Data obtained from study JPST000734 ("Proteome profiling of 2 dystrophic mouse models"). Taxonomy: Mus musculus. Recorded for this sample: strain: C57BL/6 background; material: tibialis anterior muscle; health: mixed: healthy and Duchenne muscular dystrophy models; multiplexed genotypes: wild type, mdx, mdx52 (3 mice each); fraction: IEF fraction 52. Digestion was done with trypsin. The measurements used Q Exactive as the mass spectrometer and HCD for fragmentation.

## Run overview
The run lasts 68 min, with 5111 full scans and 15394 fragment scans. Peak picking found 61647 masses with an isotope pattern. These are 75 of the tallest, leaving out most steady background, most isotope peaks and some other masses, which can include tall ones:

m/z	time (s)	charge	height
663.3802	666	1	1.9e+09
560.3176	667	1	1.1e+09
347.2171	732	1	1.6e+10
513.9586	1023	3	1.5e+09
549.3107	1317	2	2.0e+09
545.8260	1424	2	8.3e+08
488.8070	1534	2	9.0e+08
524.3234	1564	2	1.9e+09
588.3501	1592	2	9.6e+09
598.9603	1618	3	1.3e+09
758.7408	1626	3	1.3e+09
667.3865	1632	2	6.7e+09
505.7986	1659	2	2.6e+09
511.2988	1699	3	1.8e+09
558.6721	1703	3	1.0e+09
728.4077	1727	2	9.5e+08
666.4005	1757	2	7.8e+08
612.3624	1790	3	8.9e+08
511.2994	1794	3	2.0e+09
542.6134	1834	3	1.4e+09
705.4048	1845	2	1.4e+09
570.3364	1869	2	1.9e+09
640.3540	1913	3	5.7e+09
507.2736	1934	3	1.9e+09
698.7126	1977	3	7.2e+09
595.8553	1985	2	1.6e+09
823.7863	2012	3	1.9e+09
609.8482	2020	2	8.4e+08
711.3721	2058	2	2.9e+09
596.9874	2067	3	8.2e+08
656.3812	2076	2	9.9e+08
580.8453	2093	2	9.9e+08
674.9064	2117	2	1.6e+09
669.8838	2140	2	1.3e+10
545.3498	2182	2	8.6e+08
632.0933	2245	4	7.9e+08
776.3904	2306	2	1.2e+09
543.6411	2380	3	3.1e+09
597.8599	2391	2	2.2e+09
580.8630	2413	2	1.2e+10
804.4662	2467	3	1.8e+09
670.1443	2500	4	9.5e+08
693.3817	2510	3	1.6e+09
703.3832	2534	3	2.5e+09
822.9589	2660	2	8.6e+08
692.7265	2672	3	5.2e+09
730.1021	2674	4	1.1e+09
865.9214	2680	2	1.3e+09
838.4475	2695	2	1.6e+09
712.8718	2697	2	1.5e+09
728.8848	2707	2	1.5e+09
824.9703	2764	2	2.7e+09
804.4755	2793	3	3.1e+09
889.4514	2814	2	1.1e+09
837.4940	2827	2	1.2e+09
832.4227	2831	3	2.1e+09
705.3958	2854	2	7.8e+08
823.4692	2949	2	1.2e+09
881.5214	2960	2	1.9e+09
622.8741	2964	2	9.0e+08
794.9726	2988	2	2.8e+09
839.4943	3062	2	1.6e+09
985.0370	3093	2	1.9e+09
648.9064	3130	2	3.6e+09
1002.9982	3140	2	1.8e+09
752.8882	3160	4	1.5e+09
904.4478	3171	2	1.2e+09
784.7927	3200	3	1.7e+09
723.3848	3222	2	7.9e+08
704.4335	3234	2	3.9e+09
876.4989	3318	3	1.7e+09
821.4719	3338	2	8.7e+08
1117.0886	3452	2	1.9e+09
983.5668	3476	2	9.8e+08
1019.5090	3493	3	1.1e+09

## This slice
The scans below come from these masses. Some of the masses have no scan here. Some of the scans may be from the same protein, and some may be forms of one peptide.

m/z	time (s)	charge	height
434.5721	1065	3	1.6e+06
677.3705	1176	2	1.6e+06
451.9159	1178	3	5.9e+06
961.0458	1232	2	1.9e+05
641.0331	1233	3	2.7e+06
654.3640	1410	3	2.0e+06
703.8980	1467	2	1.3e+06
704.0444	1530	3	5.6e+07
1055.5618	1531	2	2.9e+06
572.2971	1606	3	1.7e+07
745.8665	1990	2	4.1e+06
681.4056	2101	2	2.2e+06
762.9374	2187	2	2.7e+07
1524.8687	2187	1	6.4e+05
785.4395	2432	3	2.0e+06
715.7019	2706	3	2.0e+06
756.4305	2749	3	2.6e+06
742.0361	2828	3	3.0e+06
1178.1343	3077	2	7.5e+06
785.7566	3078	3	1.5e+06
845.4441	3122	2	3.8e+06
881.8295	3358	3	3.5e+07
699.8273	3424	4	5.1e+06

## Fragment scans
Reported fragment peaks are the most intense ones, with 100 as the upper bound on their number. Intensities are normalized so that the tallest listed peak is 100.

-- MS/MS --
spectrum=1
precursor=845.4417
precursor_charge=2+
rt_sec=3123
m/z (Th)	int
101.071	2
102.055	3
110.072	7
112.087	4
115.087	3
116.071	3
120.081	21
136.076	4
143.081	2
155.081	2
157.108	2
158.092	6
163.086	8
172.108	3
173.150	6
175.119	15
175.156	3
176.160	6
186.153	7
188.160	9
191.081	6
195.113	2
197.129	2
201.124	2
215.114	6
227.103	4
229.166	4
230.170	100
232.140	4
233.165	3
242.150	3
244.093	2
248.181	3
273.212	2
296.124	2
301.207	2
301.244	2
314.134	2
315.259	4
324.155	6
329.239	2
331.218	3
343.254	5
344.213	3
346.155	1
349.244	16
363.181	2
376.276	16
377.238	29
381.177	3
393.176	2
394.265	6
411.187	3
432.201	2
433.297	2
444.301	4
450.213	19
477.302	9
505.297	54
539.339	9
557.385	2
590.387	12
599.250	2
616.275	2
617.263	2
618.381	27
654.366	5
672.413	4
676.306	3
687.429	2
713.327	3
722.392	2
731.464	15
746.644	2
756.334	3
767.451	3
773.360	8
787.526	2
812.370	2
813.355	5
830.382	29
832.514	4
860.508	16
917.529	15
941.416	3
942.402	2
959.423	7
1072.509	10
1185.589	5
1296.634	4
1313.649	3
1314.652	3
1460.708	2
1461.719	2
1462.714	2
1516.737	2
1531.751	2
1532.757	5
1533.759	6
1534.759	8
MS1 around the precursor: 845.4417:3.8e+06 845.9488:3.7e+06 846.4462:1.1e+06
Suggested sequence: (+229.16)-FQILEGPPESMGR (prob. 99%)
From: Rab GDP dissociation inhibitor alpha (Gdi1, P50396)
Peak annotations:
101.071	Imm-Q
102.055	Imm-E
112.087	Imm-R-NH3
120.081	Imm-F
155.081	int(GP)
157.108	y(1)-H2O
158.092	y(1)-NH3
175.119	y(1)
195.113	int(PP)
215.114	y(2)-NH3
227.103	int(PE)
230.170	whole tag
232.140	y(2)
242.150	int(QI)
296.124	int(PES-H2O)
314.134	int(PES)
324.155	int(PPE)
346.155	y(3)-NH3
349.244	a(1)
363.181	y(3)
377.238	b(1)
381.177	int(EGPP)
411.187	int(PPES)
432.201	y(4)-H2O
450.213	y(4)
477.302	a(2)
505.297	b(2)
590.387	a(3)
599.250	int(PPESMG)
618.381	b(3)
676.306	y(6)
731.464	b(4)
756.334	y(7)-NH3
773.360	y(7)
812.370	y(8)-H2O
813.355	y(8)-NH3
830.382	y(8)
832.514	a(5)
860.508	b(5)
917.529	b(6)
941.416	y(9)-H2O
942.402	y(9)-NH3
959.423	y(9)
1072.509	y(10)
1185.589	y(11)
1296.634	y(12)-NH3
1313.649	y(12)
1314.652	y(12) M+1

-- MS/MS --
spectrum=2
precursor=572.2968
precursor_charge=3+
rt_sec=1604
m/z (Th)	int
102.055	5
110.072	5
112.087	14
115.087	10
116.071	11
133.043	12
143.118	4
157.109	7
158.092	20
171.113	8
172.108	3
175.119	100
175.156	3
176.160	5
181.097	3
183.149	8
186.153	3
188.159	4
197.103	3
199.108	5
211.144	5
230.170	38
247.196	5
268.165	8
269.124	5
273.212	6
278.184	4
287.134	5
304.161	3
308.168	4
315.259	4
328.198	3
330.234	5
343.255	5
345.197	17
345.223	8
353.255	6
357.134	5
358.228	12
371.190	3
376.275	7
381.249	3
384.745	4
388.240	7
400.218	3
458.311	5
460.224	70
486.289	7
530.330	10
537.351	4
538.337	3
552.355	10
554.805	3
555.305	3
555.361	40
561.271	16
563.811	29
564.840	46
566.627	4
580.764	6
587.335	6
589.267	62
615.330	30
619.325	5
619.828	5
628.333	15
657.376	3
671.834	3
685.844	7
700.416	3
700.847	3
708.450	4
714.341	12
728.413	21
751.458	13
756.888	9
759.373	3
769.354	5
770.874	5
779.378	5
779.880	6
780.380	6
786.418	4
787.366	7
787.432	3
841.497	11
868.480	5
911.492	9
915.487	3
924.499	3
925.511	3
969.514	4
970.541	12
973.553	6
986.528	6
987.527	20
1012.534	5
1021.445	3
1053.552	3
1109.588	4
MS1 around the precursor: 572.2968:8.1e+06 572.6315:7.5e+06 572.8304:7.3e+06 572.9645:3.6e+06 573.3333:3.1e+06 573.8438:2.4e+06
Suggested sequence: (+229.16)-DDEPTC(+57.02)GRPLGIR (prob. 99%)
From: Adipocyte plasma membrane-associated protein (Apmap, Q9D7N9)
Peak annotations:
102.055	Imm-E
112.087	Imm-R-NH3
133.043	Imm-C(cam)
143.118	int(LG-CO)
157.109	y(1)-H2O
158.092	y(1)-NH3
171.113	int(LG)
175.119	y(1)
181.097	int(PT-H2O)
183.149	int(PL-CO)
199.108	int(PT)
211.144	int(PL)
230.170	whole tag
268.165	int(PLG)
278.184	y(5)^2+
328.198	y(3)-NH3
345.197	b(1)
345.223	y(3)
381.249	int(PLGI)
384.745	y(7)^2+
458.311	y(4)
460.224	b(2)
538.337	y(5)-NH3
554.805	y(10)-H2O^2+
555.305	y(10)-H2O^2+ M+1
555.361	y(5)
561.271	a(3)
563.811	y(10)^2+
580.764	b(8)^2+
589.267	b(3)
619.325	y(11)-H2O^2+
619.828	y(11)-H2O^2+ M+1
628.333	y(11)^2+
714.341	b(11)^2+
751.458	y(7)-NH3
759.373	a(5)
769.354	b(5)-H2O
787.366	b(5)
911.492	y(8)-NH3
1012.534	y(9)-NH3
1109.588	y(10)-NH3
Probable co-eluting peptide: (+229.16)-QQELLER (2+, m/z 572.83): y(2) 304.161, b(2) 486.289, y(4) 530.330, b(3) 615.330, b(4) 728.413, y(6) 787.432, b(5) 841.497, b(6) 970.541

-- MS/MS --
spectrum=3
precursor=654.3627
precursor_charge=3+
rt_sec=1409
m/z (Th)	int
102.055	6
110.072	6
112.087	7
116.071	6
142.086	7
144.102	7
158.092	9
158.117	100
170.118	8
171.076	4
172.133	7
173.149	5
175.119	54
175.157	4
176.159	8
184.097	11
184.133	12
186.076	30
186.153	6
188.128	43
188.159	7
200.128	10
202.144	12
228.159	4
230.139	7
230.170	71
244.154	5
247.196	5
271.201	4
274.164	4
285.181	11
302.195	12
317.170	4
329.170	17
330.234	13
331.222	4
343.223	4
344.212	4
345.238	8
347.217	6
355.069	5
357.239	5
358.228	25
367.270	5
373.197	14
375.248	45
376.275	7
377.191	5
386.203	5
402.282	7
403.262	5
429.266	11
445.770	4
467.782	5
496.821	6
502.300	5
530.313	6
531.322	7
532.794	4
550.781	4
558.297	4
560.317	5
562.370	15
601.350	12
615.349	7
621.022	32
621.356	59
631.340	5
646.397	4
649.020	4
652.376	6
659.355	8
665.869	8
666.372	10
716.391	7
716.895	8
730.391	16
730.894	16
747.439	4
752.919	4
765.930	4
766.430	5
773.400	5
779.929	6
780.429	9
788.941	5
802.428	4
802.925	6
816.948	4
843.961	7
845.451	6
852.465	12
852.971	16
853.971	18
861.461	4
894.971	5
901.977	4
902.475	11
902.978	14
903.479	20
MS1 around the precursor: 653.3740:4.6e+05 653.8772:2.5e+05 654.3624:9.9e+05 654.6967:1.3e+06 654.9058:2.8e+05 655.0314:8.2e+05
Suggested sequence: (+229.16)-QATENAK(+229.16)EEVK(+100.02)R (prob. 90%)
From: Elongation factor 1-gamma (Eef1g, Q9D8N0)
Peak annotations:
102.055	Imm-E
112.087	Imm-R-NH3
158.092	y(1)-NH3
175.119	y(1)
230.170	whole tag
330.234	a(1)
358.228	b(1)
386.203	y(2)-NH3
429.266	b(2)
502.300	y(3)
530.313	b(3)
601.350	b(7)^2+
631.340	y(4)
659.355	b(4)
665.869	b(8)^2+
666.372	b(8)^2+ M+1
716.391	y(9)^2+
716.895	y(9)^2+ M+1
730.391	b(9)^2+
730.894	b(9)^2+ M+1
773.400	b(5)
779.929	b(10)^2+
780.429	b(10)^2+ M+1
802.428	y(11)^2+
802.925	y(11)^2+ M+1

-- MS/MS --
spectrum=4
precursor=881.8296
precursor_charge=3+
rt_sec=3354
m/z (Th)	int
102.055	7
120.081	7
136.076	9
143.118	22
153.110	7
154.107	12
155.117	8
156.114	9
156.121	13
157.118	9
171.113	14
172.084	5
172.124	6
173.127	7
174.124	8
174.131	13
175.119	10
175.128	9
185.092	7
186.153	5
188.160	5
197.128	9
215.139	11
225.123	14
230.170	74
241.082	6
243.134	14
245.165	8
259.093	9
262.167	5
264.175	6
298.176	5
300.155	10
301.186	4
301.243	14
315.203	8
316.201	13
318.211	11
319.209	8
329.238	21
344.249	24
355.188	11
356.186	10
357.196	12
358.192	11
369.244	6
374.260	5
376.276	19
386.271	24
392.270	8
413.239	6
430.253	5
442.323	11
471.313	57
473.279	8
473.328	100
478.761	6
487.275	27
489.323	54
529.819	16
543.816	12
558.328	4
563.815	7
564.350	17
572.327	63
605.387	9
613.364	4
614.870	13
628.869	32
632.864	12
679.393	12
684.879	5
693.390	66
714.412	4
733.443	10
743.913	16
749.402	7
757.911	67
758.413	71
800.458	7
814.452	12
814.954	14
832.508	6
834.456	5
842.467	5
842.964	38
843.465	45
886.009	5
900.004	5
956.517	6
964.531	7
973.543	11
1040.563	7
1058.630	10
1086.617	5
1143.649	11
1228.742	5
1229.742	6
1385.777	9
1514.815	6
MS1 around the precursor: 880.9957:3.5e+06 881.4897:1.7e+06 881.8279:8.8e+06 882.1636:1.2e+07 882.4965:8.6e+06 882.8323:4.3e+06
Suggested sequence: (+229.16)-RPFTQNLGLEELGIELDP(+15.99)K(+229.16) (prob. 90%)
From: Dihydrolipoyl dehydrogenase, mitochondrial (Dld, O08749)
Peak annotations:
102.055	Imm-E
120.081	Imm-F
230.170	whole tag
245.165	y(2)^2+
300.155	int(GLE)
376.276	y(1)
386.271	b(1)
413.239	int(LGLE)
430.253	b(5)^2+
471.313	y(2)-H2O
478.761	b(6)-NH3^2+
487.275	b(6)^2+
489.323	y(2)
543.816	b(7)^2+
563.815	b(8)-NH3^2+
572.327	b(8)^2+
613.364	b(3)-NH3
628.869	b(9)^2+
684.879	b(10)-NH3^2+
693.390	b(10)^2+
714.412	b(4)-NH3
749.402	b(11)-NH3^2+
757.911	b(11)^2+
758.413	b(11)^2+ M+1
814.452	b(12)^2+
814.954	b(12)^2+ M+1
834.456	b(13)-NH3^2+
842.467	b(5)-NH3
842.964	b(13)^2+
843.465	b(13)^2+ M+1
956.517	b(6)-NH3
973.543	b(6)
1058.630	a(7)
1086.617	b(7)
1143.649	b(8)
1385.777	b(10)
1514.815	b(11)

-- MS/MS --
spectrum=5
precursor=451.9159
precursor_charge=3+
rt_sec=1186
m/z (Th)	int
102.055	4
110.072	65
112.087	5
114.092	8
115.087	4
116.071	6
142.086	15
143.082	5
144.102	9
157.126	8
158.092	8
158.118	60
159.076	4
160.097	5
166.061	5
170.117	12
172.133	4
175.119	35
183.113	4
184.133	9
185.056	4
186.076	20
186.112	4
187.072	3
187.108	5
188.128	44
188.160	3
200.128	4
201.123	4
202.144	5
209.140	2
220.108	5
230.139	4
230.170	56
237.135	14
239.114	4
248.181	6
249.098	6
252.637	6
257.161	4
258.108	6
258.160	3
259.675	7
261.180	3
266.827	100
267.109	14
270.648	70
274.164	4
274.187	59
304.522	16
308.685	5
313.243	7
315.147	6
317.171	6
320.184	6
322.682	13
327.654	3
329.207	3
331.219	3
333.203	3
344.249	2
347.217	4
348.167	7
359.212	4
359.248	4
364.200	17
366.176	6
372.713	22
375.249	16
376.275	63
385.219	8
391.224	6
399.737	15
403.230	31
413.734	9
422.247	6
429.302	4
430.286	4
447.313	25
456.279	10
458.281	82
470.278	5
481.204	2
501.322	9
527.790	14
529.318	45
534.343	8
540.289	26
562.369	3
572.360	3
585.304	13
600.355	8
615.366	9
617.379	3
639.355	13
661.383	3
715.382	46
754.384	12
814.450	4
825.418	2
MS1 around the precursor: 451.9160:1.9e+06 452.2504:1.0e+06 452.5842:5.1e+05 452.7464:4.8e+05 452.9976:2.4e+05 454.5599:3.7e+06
Suggested sequence: (+229.16)-K(+100.02)AADVHEVR (prob. 90%)
From: Pyruvate kinase PKM (Pkm, P52480)
Peak annotations:
102.055	Imm-E
110.072	Imm-H
112.087	Imm-R-NH3
158.092	y(1)-NH3
175.119	y(1)
230.170	whole tag
257.161	y(2)-NH3
258.108	int(AAD)
270.648	y(4)^2+
274.187	y(2)
320.184	y(5)^2+
348.167	int(VHE-H2O)
366.176	int(VHE)
385.219	y(3)-H2O
403.230	y(3)
430.286	a(1)
458.281	b(1)
481.204	int(DVHE)
501.322	a(2)
529.318	b(2)
540.289	y(4)
572.360	a(3)
600.355	b(3)
639.355	y(5)
715.382	b(4)
754.384	y(6)
814.450	b(5)
825.418	y(7)

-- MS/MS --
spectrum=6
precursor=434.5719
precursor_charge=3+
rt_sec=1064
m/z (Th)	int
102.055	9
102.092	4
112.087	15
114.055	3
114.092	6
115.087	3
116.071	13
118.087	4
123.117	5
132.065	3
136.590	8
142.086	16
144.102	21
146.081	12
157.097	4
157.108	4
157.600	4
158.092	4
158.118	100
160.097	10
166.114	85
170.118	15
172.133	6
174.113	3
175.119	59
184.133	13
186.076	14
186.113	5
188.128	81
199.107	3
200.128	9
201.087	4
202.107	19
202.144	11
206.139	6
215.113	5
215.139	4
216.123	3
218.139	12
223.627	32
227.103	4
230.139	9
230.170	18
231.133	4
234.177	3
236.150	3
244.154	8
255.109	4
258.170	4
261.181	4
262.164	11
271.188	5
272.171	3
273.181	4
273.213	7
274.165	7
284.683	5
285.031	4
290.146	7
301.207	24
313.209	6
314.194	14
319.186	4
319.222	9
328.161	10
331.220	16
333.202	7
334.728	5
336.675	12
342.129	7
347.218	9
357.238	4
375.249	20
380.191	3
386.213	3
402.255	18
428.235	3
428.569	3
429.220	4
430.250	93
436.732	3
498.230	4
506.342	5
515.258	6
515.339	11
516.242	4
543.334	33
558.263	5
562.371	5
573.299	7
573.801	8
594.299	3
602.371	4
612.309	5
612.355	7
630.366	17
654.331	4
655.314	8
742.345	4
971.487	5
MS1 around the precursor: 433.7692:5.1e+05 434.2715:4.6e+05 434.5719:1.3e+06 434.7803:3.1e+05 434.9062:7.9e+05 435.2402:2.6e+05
Suggested sequence: (+229.16)-AELSPEDRR (prob. 99%)
From: Coiled-coil domain-containing protein 167 (Ccdc167, Q9D162)
Peak annotations:
102.055	Imm-E
112.087	Imm-R-NH3
157.108	y(1)-H2O
157.600	y(2)-NH3^2+
158.092	y(1)-NH3
166.114	y(2)^2+
175.119	y(1)
199.107	int(PE-CO)
215.113	y(3)-NH3^2+
223.627	y(3)^2+
227.103	int(PE)
230.170	whole tag
273.213	a(1)
301.207	b(1)
313.209	y(2)-H2O
314.194	y(2)-NH3
328.161	y(5)-NH3^2+
331.220	y(2)
336.675	y(5)^2+
342.129	int(PED)
380.191	y(6)^2+
402.255	a(2)
428.235	y(3)-H2O
428.569	parent-H2O^3+
429.220	y(3)-NH3
430.250	b(2)
436.732	y(7)^2+
498.230	int(PEDR)
515.339	a(3)
543.334	b(3)
558.263	y(4)-NH3
602.371	a(4)
612.355	b(4)-H2O
630.366	b(4)
654.331	y(5)-H2O
655.314	y(5)-NH3
742.345	y(6)-NH3
971.487	b(7)

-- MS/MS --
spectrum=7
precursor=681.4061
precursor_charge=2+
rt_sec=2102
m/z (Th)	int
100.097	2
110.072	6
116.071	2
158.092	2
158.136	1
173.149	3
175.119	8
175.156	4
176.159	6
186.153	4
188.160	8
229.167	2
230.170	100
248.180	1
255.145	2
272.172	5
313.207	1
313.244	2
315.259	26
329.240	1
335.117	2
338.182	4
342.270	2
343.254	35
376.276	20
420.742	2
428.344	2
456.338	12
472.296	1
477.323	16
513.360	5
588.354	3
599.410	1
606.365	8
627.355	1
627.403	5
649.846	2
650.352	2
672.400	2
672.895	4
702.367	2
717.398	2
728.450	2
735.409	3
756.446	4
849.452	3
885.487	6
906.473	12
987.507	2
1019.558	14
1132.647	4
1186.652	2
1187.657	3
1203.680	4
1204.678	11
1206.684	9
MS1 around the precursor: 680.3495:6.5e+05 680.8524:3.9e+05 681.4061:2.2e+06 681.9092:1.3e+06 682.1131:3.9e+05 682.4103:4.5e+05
Suggested sequence: (+229.16)-ILGNEETK(+229.16) (prob. 99%)
From: DnaJ homolog subfamily C member 24 (Dnajc24, Q91ZF0)
Peak annotations:
230.170	whole tag
315.259	a(1)
343.254	b(1)
376.276	y(1)
428.344	a(2)
456.338	b(2)
477.323	y(2)
513.360	b(3)
588.354	y(3)-H2O
599.410	a(4)
606.365	y(3)
627.403	b(4)
672.400	parent-H2O^2+
672.895	parent-NH3^2+
717.398	y(4)-H2O
728.450	a(5)
735.409	y(4)
756.446	b(5)
849.452	y(5)
885.487	b(6)
906.473	y(6)
1019.558	y(7)

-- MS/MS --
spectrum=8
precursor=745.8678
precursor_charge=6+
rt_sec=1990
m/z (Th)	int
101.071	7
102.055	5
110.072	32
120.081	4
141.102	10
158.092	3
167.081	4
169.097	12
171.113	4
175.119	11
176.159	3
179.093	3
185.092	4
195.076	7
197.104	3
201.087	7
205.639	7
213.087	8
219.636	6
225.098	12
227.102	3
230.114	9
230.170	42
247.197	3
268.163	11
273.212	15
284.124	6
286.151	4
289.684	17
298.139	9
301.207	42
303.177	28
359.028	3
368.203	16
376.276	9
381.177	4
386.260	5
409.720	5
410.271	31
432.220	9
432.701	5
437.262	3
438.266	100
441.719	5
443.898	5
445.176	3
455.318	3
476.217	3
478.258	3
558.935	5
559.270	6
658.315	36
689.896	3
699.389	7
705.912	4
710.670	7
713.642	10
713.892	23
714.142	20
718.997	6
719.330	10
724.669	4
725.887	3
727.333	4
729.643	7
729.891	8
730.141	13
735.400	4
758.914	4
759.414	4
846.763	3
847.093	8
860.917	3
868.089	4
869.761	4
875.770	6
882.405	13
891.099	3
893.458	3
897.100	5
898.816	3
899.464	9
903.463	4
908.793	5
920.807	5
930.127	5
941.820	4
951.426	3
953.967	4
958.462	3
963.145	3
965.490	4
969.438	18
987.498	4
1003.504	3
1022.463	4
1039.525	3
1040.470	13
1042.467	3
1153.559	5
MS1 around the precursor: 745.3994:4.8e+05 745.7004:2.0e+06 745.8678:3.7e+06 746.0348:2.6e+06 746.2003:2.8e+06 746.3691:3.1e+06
Suggested sequence: (+229.16)-AHPAEM(+15.99)PK(+229.16)EDSTTFANREDSVVAETQLASHSPEEQR isolated at M+1 (prob. 85%)
From: LIM domain only 7 (Lmo7, A0AAQ4VMW3)
Peak annotations:
101.071	Imm-Q
102.055	Imm-E
110.072	Imm-H
120.081	Imm-F
141.102	int(PA-CO)
158.092	y(1)-NH3
167.081	int(SP-H2O)
169.097	int(PA)
171.113	int(VA)
175.119	y(1)
185.092	int(SP)
197.104	int(SH-CO)
201.087	int(AE)
219.636	b(2)^2+
225.098	int(SH)
227.102	int(PE)
230.114	int(TQ)
230.170	whole tag
268.163	b(3)^2+
273.212	a(1)
286.151	y(2)-NH3
298.139	int(PAE)
301.207	b(1)
303.177	y(2)
368.203	b(5)^2+
410.271	a(2)
432.220	y(3)
432.701	y(7)-H2O^2+
438.266	b(2)
441.719	b(6)^2+
445.176	int(PAEM(+15.99))
455.318	int(PK(+229.16))
476.217	y(8)-H2O^2+
658.315	y(5)
699.389	int(PK(+229.16)ED)
727.333	y(6)-H2O
735.400	b(5)
868.089	b(19)^3+
882.405	y(7)
897.100	b(20)^3+
930.127	b(21)^3+
951.426	y(8)-H2O
963.145	b(22)^3+
969.438	y(8)
1022.463	y(9)-H2O
1040.470	y(9)
1153.559	y(10)

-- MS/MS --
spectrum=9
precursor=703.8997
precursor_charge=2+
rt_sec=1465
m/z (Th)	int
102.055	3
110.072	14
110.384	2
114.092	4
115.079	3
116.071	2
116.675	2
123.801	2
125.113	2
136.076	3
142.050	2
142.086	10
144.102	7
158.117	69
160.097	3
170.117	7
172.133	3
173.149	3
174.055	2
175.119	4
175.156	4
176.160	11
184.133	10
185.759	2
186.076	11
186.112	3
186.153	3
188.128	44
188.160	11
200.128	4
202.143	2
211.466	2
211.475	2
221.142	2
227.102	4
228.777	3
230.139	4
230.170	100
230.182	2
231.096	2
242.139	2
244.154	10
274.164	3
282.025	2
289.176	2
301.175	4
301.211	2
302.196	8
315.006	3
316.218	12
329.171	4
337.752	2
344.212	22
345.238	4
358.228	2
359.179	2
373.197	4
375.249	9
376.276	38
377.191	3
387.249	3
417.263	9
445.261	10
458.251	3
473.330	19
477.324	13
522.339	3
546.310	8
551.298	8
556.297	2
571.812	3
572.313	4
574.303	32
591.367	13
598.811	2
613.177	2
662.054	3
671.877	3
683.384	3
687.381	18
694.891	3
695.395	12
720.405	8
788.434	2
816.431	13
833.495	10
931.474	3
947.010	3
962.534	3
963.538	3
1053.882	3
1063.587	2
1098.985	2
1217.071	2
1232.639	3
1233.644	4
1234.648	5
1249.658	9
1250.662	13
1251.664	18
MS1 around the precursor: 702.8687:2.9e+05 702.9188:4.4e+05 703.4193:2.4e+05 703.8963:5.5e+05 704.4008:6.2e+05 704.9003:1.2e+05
Suggested sequence: (+229.16)-NTEIENTK(+229.16) (prob. 99%)
From: Tax1-binding protein 1 homolog (Tax1bp1, Q3UKC1)
Peak annotations:
102.055	Imm-E
230.170	whole tag
316.218	a(1)
344.212	b(1)
376.276	y(1)
417.263	a(2)
445.261	b(2)
477.324	y(2)
546.310	a(3)
556.297	b(3)-H2O
574.303	b(3)
591.367	y(3)
687.381	b(4)
694.891	parent-H2O^2+
720.405	y(4)
788.434	a(5)
816.431	b(5)
833.495	y(5)
962.534	y(6)
1063.587	y(7)

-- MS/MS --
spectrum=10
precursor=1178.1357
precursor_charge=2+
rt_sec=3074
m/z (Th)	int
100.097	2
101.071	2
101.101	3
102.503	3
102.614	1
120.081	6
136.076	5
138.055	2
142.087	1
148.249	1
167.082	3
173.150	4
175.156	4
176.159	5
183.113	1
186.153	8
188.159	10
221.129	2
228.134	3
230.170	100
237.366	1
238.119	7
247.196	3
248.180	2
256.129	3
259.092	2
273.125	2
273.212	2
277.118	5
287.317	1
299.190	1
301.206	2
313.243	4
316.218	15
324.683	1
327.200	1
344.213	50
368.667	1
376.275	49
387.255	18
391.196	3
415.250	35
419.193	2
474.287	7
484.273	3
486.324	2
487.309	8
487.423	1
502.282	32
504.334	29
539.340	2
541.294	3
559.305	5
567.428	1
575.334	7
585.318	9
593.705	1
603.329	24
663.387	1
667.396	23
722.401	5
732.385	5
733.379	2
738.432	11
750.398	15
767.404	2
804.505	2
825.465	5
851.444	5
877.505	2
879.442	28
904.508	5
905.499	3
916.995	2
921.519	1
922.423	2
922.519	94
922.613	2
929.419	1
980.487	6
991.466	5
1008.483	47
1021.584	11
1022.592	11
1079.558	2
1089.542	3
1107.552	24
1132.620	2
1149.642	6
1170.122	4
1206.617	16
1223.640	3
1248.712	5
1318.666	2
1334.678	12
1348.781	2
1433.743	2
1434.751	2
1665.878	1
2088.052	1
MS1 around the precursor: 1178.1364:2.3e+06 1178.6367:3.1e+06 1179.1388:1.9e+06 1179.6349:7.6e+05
Suggested sequence: (+229.16)-NASTFEEVVQVPSAYQK(+229.16) (prob. 99%)
From: Src substrate cortactin (Cttn, Q60598)
Peak annotations:
101.071	Imm-Q
120.081	Imm-F
136.076	Imm-Y
228.134	int(VQ)
230.170	whole tag
238.119	int(PSA-H2O)
256.129	int(PSA)
259.092	int(EE)
277.118	int(FE)
316.218	a(1)
327.200	int(VVQ)
344.213	b(1)
376.275	y(1)
387.255	a(2)
415.250	b(2)
419.193	int(PSAY)
474.287	a(3)
484.273	b(3)-H2O
486.324	y(2)-H2O
487.309	y(2)-NH3
502.282	b(3)
504.334	y(2)
575.334	a(4)
585.318	b(4)-H2O
603.329	b(4)
667.396	y(3)
722.401	a(5)
732.385	b(5)-H2O
738.432	y(4)
750.398	b(5)
825.465	y(5)
851.444	a(6)
879.442	b(6)
904.508	y(6)-H2O
905.499	y(6)-NH3
922.519	y(6)
980.487	a(7)
1008.483	b(7)
1021.584	y(7)
1022.592	y(7) M+1
1079.558	a(8)
1089.542	b(8)-H2O
1107.552	b(8)
1132.620	y(8)-NH3
1149.642	y(8)
1206.617	b(9)
1248.712	y(9)
1334.678	b(10)
1433.743	b(11)
1434.751	b(11) M+1

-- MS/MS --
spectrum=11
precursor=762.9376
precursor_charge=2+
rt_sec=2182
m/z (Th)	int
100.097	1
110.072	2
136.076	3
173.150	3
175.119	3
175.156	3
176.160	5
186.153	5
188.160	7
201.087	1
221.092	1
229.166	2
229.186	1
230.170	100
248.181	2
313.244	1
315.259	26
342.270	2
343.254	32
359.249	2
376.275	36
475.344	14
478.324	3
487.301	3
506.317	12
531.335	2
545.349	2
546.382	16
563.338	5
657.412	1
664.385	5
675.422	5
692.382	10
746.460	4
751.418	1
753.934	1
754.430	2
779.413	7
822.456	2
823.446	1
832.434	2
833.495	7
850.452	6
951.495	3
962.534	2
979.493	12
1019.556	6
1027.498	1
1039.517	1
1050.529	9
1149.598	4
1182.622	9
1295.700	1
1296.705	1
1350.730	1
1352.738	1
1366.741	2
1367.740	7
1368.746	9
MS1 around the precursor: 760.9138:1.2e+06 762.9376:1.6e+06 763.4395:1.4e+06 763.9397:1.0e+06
Suggested sequence: (+229.16)-IYGESAEAVK(+229.16) (prob. 99%)
From: RNA-binding protein FXR1 (Fxr1, Q61584)
Peak annotations:
136.076	Imm-Y
201.087	int(AE)
221.092	int(YG)
230.170	whole tag
315.259	a(1)
343.254	b(1)
359.249	y(1)-NH3
376.275	y(1)
475.344	y(2)
478.324	a(2)
506.317	b(2)
546.382	y(3)
563.338	b(3)
657.412	y(4)-H2O
664.385	a(4)
675.422	y(4)
692.382	b(4)
746.460	y(5)
751.418	a(5)
753.934	parent-H2O^2+
754.430	parent-NH3^2+
779.413	b(5)
822.456	a(6)
832.434	b(6)-H2O
833.495	y(6)
850.452	b(6)
951.495	a(7)
962.534	y(7)
979.493	b(7)
1019.556	y(8)
1050.529	b(8)
1149.598	b(9)
1182.622	y(9)

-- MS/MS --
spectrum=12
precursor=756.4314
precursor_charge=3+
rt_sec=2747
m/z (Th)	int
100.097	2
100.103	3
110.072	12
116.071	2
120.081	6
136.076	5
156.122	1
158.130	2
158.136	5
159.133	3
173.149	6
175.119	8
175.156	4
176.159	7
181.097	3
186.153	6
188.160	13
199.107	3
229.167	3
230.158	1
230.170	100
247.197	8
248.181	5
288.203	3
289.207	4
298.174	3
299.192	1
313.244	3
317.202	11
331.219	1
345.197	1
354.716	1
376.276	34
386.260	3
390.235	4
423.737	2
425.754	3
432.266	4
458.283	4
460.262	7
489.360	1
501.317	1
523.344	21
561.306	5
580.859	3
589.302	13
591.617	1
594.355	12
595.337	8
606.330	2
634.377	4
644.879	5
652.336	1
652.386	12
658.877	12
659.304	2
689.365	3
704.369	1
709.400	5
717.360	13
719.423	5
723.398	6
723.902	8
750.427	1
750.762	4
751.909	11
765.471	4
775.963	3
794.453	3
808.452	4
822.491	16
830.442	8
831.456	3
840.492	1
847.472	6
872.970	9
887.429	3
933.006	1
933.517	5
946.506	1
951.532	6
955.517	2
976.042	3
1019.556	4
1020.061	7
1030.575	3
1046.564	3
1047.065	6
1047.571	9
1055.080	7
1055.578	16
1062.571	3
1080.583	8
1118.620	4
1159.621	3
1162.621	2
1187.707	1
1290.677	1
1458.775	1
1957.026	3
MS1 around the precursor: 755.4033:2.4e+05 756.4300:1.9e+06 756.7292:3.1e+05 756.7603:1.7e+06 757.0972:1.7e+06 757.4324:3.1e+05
Suggested sequence: (+229.16)-SE(+14.02)EQLK(+229.16)EEGIEFK(+229.16) (prob. 85%)
From: Dihydrolipoyl dehydrogenase, mitochondrial (Dld, O08749)
Peak annotations:
120.081	Imm-F
230.170	whole tag
289.207	a(1)
317.202	b(1)
376.276	y(1)
432.266	a(2)
460.262	b(2)
523.344	y(2)
561.306	a(3)
589.302	b(3)
594.355	b(6)^2+
634.377	y(3)-H2O
652.386	y(3)
658.877	b(7)^2+
689.365	a(4)
717.360	b(4)
719.423	y(8)^2+
723.398	b(8)^2+
723.902	b(8)^2+ M+1
750.427	parent-H2O^3+
751.909	b(9)^2+
765.471	y(4)
775.963	y(9)^2+
808.452	b(10)^2+
822.491	y(5)
830.442	b(5)
872.970	b(11)^2+
933.517	y(6)-H2O
946.506	b(12)^2+
951.532	y(6)
976.042	y(12)^2+
1062.571	y(7)-H2O
1080.583	y(7)
1187.707	b(6)

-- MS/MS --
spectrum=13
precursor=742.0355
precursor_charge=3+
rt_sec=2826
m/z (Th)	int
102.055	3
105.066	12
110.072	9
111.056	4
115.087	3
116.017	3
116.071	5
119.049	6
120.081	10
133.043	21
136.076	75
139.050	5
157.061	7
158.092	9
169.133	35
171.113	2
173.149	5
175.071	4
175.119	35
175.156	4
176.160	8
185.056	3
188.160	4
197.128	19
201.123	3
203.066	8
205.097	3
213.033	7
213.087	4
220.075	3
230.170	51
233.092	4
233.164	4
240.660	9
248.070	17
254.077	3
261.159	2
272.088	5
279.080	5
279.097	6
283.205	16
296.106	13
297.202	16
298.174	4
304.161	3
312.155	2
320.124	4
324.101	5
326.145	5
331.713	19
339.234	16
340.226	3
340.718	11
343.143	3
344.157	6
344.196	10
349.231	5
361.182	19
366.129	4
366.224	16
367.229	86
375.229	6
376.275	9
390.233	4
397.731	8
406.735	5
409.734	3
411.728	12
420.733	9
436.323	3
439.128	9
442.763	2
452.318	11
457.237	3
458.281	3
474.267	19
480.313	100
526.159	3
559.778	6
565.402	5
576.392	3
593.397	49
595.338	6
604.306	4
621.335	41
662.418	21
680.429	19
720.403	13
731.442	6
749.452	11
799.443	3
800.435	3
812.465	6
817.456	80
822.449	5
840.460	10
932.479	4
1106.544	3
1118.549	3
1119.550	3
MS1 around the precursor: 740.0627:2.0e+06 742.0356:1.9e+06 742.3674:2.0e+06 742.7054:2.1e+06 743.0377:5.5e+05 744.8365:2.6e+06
Suggested sequence: (+229.16)-HLLSC(+57.02)YDSSDPVFLGER (prob. 99%)
From: Beta-1,3-glucosyltransferase (B3glct, Q8BHT6)
Peak annotations:
102.055	Imm-E
110.072	Imm-H
120.081	Imm-F
133.043	Imm-C(cam)
136.076	Imm-Y
157.061	int(SS-H2O)
158.092	y(1)-NH3
169.133	int(PV-CO)
171.113	int(LG)
175.071	int(SS)
175.119	y(1)
185.056	int(DS-H2O)
197.128	int(PV)
201.123	int(LS)
203.066	int(DS)
213.087	int(DP)
220.075	int(SC(+57.02)-CO)
230.170	whole tag
233.164	int(FL-CO)
240.660	b(2)^2+
248.070	int(SC(+57.02))
261.159	int(FL)
279.097	int(YD)
296.106	int(C(+57.02)Y-CO)
297.202	b(3)^2+
304.161	y(2)
312.155	int(DPV)
324.101	int(C(+57.02)Y)
331.713	b(4)-H2O^2+
339.234	a(1)
340.718	b(4)^2+
344.157	y(3)-NH3
344.196	int(PVF)
361.182	y(3)
366.129	int(YDS)
367.229	b(1)
411.728	b(5)-H2O^2+
420.733	b(5)^2+
439.128	int(C(+57.02)YD)
452.318	a(2)
457.237	y(4)-NH3
474.267	y(4)
480.313	b(2)
526.159	int(SC(+57.02)YD)
559.778	b(7)^2+
565.402	a(3)
593.397	b(3)
604.306	y(5)-NH3
621.335	y(5)
662.418	b(4)-H2O
680.429	b(4)
720.403	y(6)
799.443	y(7)-H2O
800.435	y(7)-NH3
812.465	a(5)
817.456	y(7)
822.449	b(5)-H2O
840.460	b(5)
932.479	y(8)
1106.544	y(10)
1118.549	b(7)
1119.550	b(7) M+1

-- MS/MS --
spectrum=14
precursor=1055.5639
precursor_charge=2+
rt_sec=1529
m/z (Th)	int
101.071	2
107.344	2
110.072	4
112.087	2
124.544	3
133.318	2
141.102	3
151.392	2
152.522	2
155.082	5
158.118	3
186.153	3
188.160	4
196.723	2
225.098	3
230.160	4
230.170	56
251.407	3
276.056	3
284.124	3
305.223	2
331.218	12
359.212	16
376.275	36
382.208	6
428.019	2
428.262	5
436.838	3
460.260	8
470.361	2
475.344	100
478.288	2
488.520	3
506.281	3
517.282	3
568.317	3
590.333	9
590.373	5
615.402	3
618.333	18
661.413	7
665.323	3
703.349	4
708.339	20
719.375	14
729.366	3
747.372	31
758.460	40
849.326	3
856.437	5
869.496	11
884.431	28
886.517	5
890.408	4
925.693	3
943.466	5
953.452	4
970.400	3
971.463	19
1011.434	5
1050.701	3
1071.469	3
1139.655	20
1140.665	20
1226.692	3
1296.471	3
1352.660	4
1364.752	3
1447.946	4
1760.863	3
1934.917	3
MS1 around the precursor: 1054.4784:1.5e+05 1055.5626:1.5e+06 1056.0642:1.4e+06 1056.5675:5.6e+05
Suggested sequence: (+229.16)-ETGTEHSPGVQPADVK(+229.16) (prob. 99%)
From: Mth938 domain-containing protein (Aamdc, Q8R0P4)
Peak annotations:
101.071	Imm-Q
110.072	Imm-H
155.082	int(PG)
225.098	int(HS)
230.170	whole tag
284.124	int(PAD)
331.218	a(1)
359.212	b(1)
376.275	y(1)
382.208	int(PGVQ)
460.260	b(2)
475.344	y(2)
517.282	b(3)
590.333	a(4)
590.373	y(3)
618.333	b(4)
661.413	y(4)
719.375	a(5)
729.366	b(5)-H2O
747.372	b(5)
758.460	y(5)
856.437	a(6)
869.496	y(6)-NH3
884.431	b(6)
886.517	y(6)
943.466	a(7)
953.452	b(7)-H2O
971.463	b(7)
1139.655	y(9)
1140.665	y(9) M+1
1226.692	y(10)
1352.660	b(11)

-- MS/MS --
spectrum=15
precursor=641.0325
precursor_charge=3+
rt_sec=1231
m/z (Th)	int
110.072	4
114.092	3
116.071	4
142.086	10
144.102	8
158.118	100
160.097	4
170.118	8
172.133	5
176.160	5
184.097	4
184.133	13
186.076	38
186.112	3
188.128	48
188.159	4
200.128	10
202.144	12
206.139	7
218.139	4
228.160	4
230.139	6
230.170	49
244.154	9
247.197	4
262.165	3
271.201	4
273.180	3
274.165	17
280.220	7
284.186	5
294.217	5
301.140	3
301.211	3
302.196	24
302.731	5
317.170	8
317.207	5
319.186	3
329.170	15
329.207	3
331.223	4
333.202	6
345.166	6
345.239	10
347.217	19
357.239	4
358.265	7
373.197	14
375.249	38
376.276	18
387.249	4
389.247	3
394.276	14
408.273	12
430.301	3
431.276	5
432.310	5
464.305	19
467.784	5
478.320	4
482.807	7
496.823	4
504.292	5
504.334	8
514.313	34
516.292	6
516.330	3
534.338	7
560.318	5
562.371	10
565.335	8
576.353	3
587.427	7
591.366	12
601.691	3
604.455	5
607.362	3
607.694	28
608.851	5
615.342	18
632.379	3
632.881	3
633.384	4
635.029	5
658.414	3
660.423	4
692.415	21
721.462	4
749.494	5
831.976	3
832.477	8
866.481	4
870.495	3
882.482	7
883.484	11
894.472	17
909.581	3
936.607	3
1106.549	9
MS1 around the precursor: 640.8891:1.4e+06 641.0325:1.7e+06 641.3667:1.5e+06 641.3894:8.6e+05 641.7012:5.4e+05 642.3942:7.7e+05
Suggested sequence: (+229.16)-K(+229.16)K(+100.02)PDSDTSQK(+229.16) (prob. 90%)
From: Isoform 2 of Aspartyl/asparaginyl beta-hydroxylase (Asph, Q8BSY0-2) (or a close relative)
Peak annotations:
230.170	whole tag
244.154	y(2)-NH3^2+
294.217	b(1)^2+
358.265	y(1)-H2O
376.276	y(1)
408.273	b(2)^2+
504.334	y(2)
514.313	b(4)^2+
587.427	b(1)
591.366	y(3)
615.342	b(6)^2+
635.029	parent-H2O^3+
692.415	y(4)
894.472	y(6)
1106.549	y(8)

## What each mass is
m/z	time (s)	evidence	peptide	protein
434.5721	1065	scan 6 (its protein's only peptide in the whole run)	(+229.16)-AELSPEDRR	Ccdc167 (rests on one peptide)
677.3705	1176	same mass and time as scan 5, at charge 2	(+229.16)-K(+100.02)AADVHEVR	Pkm
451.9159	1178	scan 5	(+229.16)-K(+100.02)AADVHEVR	Pkm
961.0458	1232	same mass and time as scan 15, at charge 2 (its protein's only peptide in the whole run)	(+229.16)-K(+229.16)K(+100.02)PDSDTSQK(+229.16)	Asph (or a close relative) (rests on one peptide)
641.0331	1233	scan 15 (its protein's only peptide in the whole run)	(+229.16)-K(+229.16)K(+100.02)PDSDTSQK(+229.16)	Asph (or a close relative) (rests on one peptide)
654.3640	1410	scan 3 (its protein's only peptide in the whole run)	(+229.16)-QATENAK(+229.16)EEVK(+100.02)R	Eef1g (rests on one peptide)
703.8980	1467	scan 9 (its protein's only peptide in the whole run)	(+229.16)-NTEIENTK(+229.16)	Tax1bp1 (rests on one peptide)
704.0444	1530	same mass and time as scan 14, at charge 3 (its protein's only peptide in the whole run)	(+229.16)-ETGTEHSPGVQPADVK(+229.16)	Aamdc (rests on one peptide)
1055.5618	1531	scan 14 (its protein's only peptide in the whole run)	(+229.16)-ETGTEHSPGVQPADVK(+229.16)	Aamdc (rests on one peptide)
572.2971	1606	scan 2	(+229.16)-DDEPTC(+57.02)GRPLGIR	Apmap
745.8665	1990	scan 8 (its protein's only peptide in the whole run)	(+229.16)-AHPAEM(+15.99)PK(+229.16)EDSTTFANREDSVVAETQLASHSPEEQR isolated at M+1	Lmo7 (rests on one peptide)
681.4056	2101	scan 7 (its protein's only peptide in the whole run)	(+229.16)-ILGNEETK(+229.16)	Dnajc24 (rests on one peptide)
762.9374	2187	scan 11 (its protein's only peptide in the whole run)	(+229.16)-IYGESAEAVK(+229.16)	Fxr1 (rests on one peptide)
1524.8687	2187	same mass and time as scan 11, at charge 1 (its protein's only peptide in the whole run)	(+229.16)-IYGESAEAVK(+229.16)	Fxr1 (rests on one peptide)
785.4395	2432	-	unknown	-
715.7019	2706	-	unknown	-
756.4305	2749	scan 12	(+229.16)-SE(+14.02)EQLK(+229.16)EEGIEFK(+229.16)	Dld
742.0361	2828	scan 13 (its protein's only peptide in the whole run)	(+229.16)-HLLSC(+57.02)YDSSDPVFLGER	B3glct (rests on one peptide)
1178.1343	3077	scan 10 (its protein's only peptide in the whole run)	(+229.16)-NASTFEEVVQVPSAYQK(+229.16)	Cttn (rests on one peptide)
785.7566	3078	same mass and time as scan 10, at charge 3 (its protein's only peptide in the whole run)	(+229.16)-NASTFEEVVQVPSAYQK(+229.16)	Cttn (rests on one peptide)
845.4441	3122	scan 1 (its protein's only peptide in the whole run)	(+229.16)-FQILEGPPESMGR	Gdi1 (rests on one peptide)
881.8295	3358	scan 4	(+229.16)-RPFTQNLGLEELGIELDP(+15.99)K(+229.16)	Dld
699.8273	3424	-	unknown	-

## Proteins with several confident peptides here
- Scans 4 and 12: 2 peptides of Dihydrolipoyl dehydrogenase, mitochondrial (Dld, O08749). These scans cover residues 316-334 and 405-417 of its 509 residues.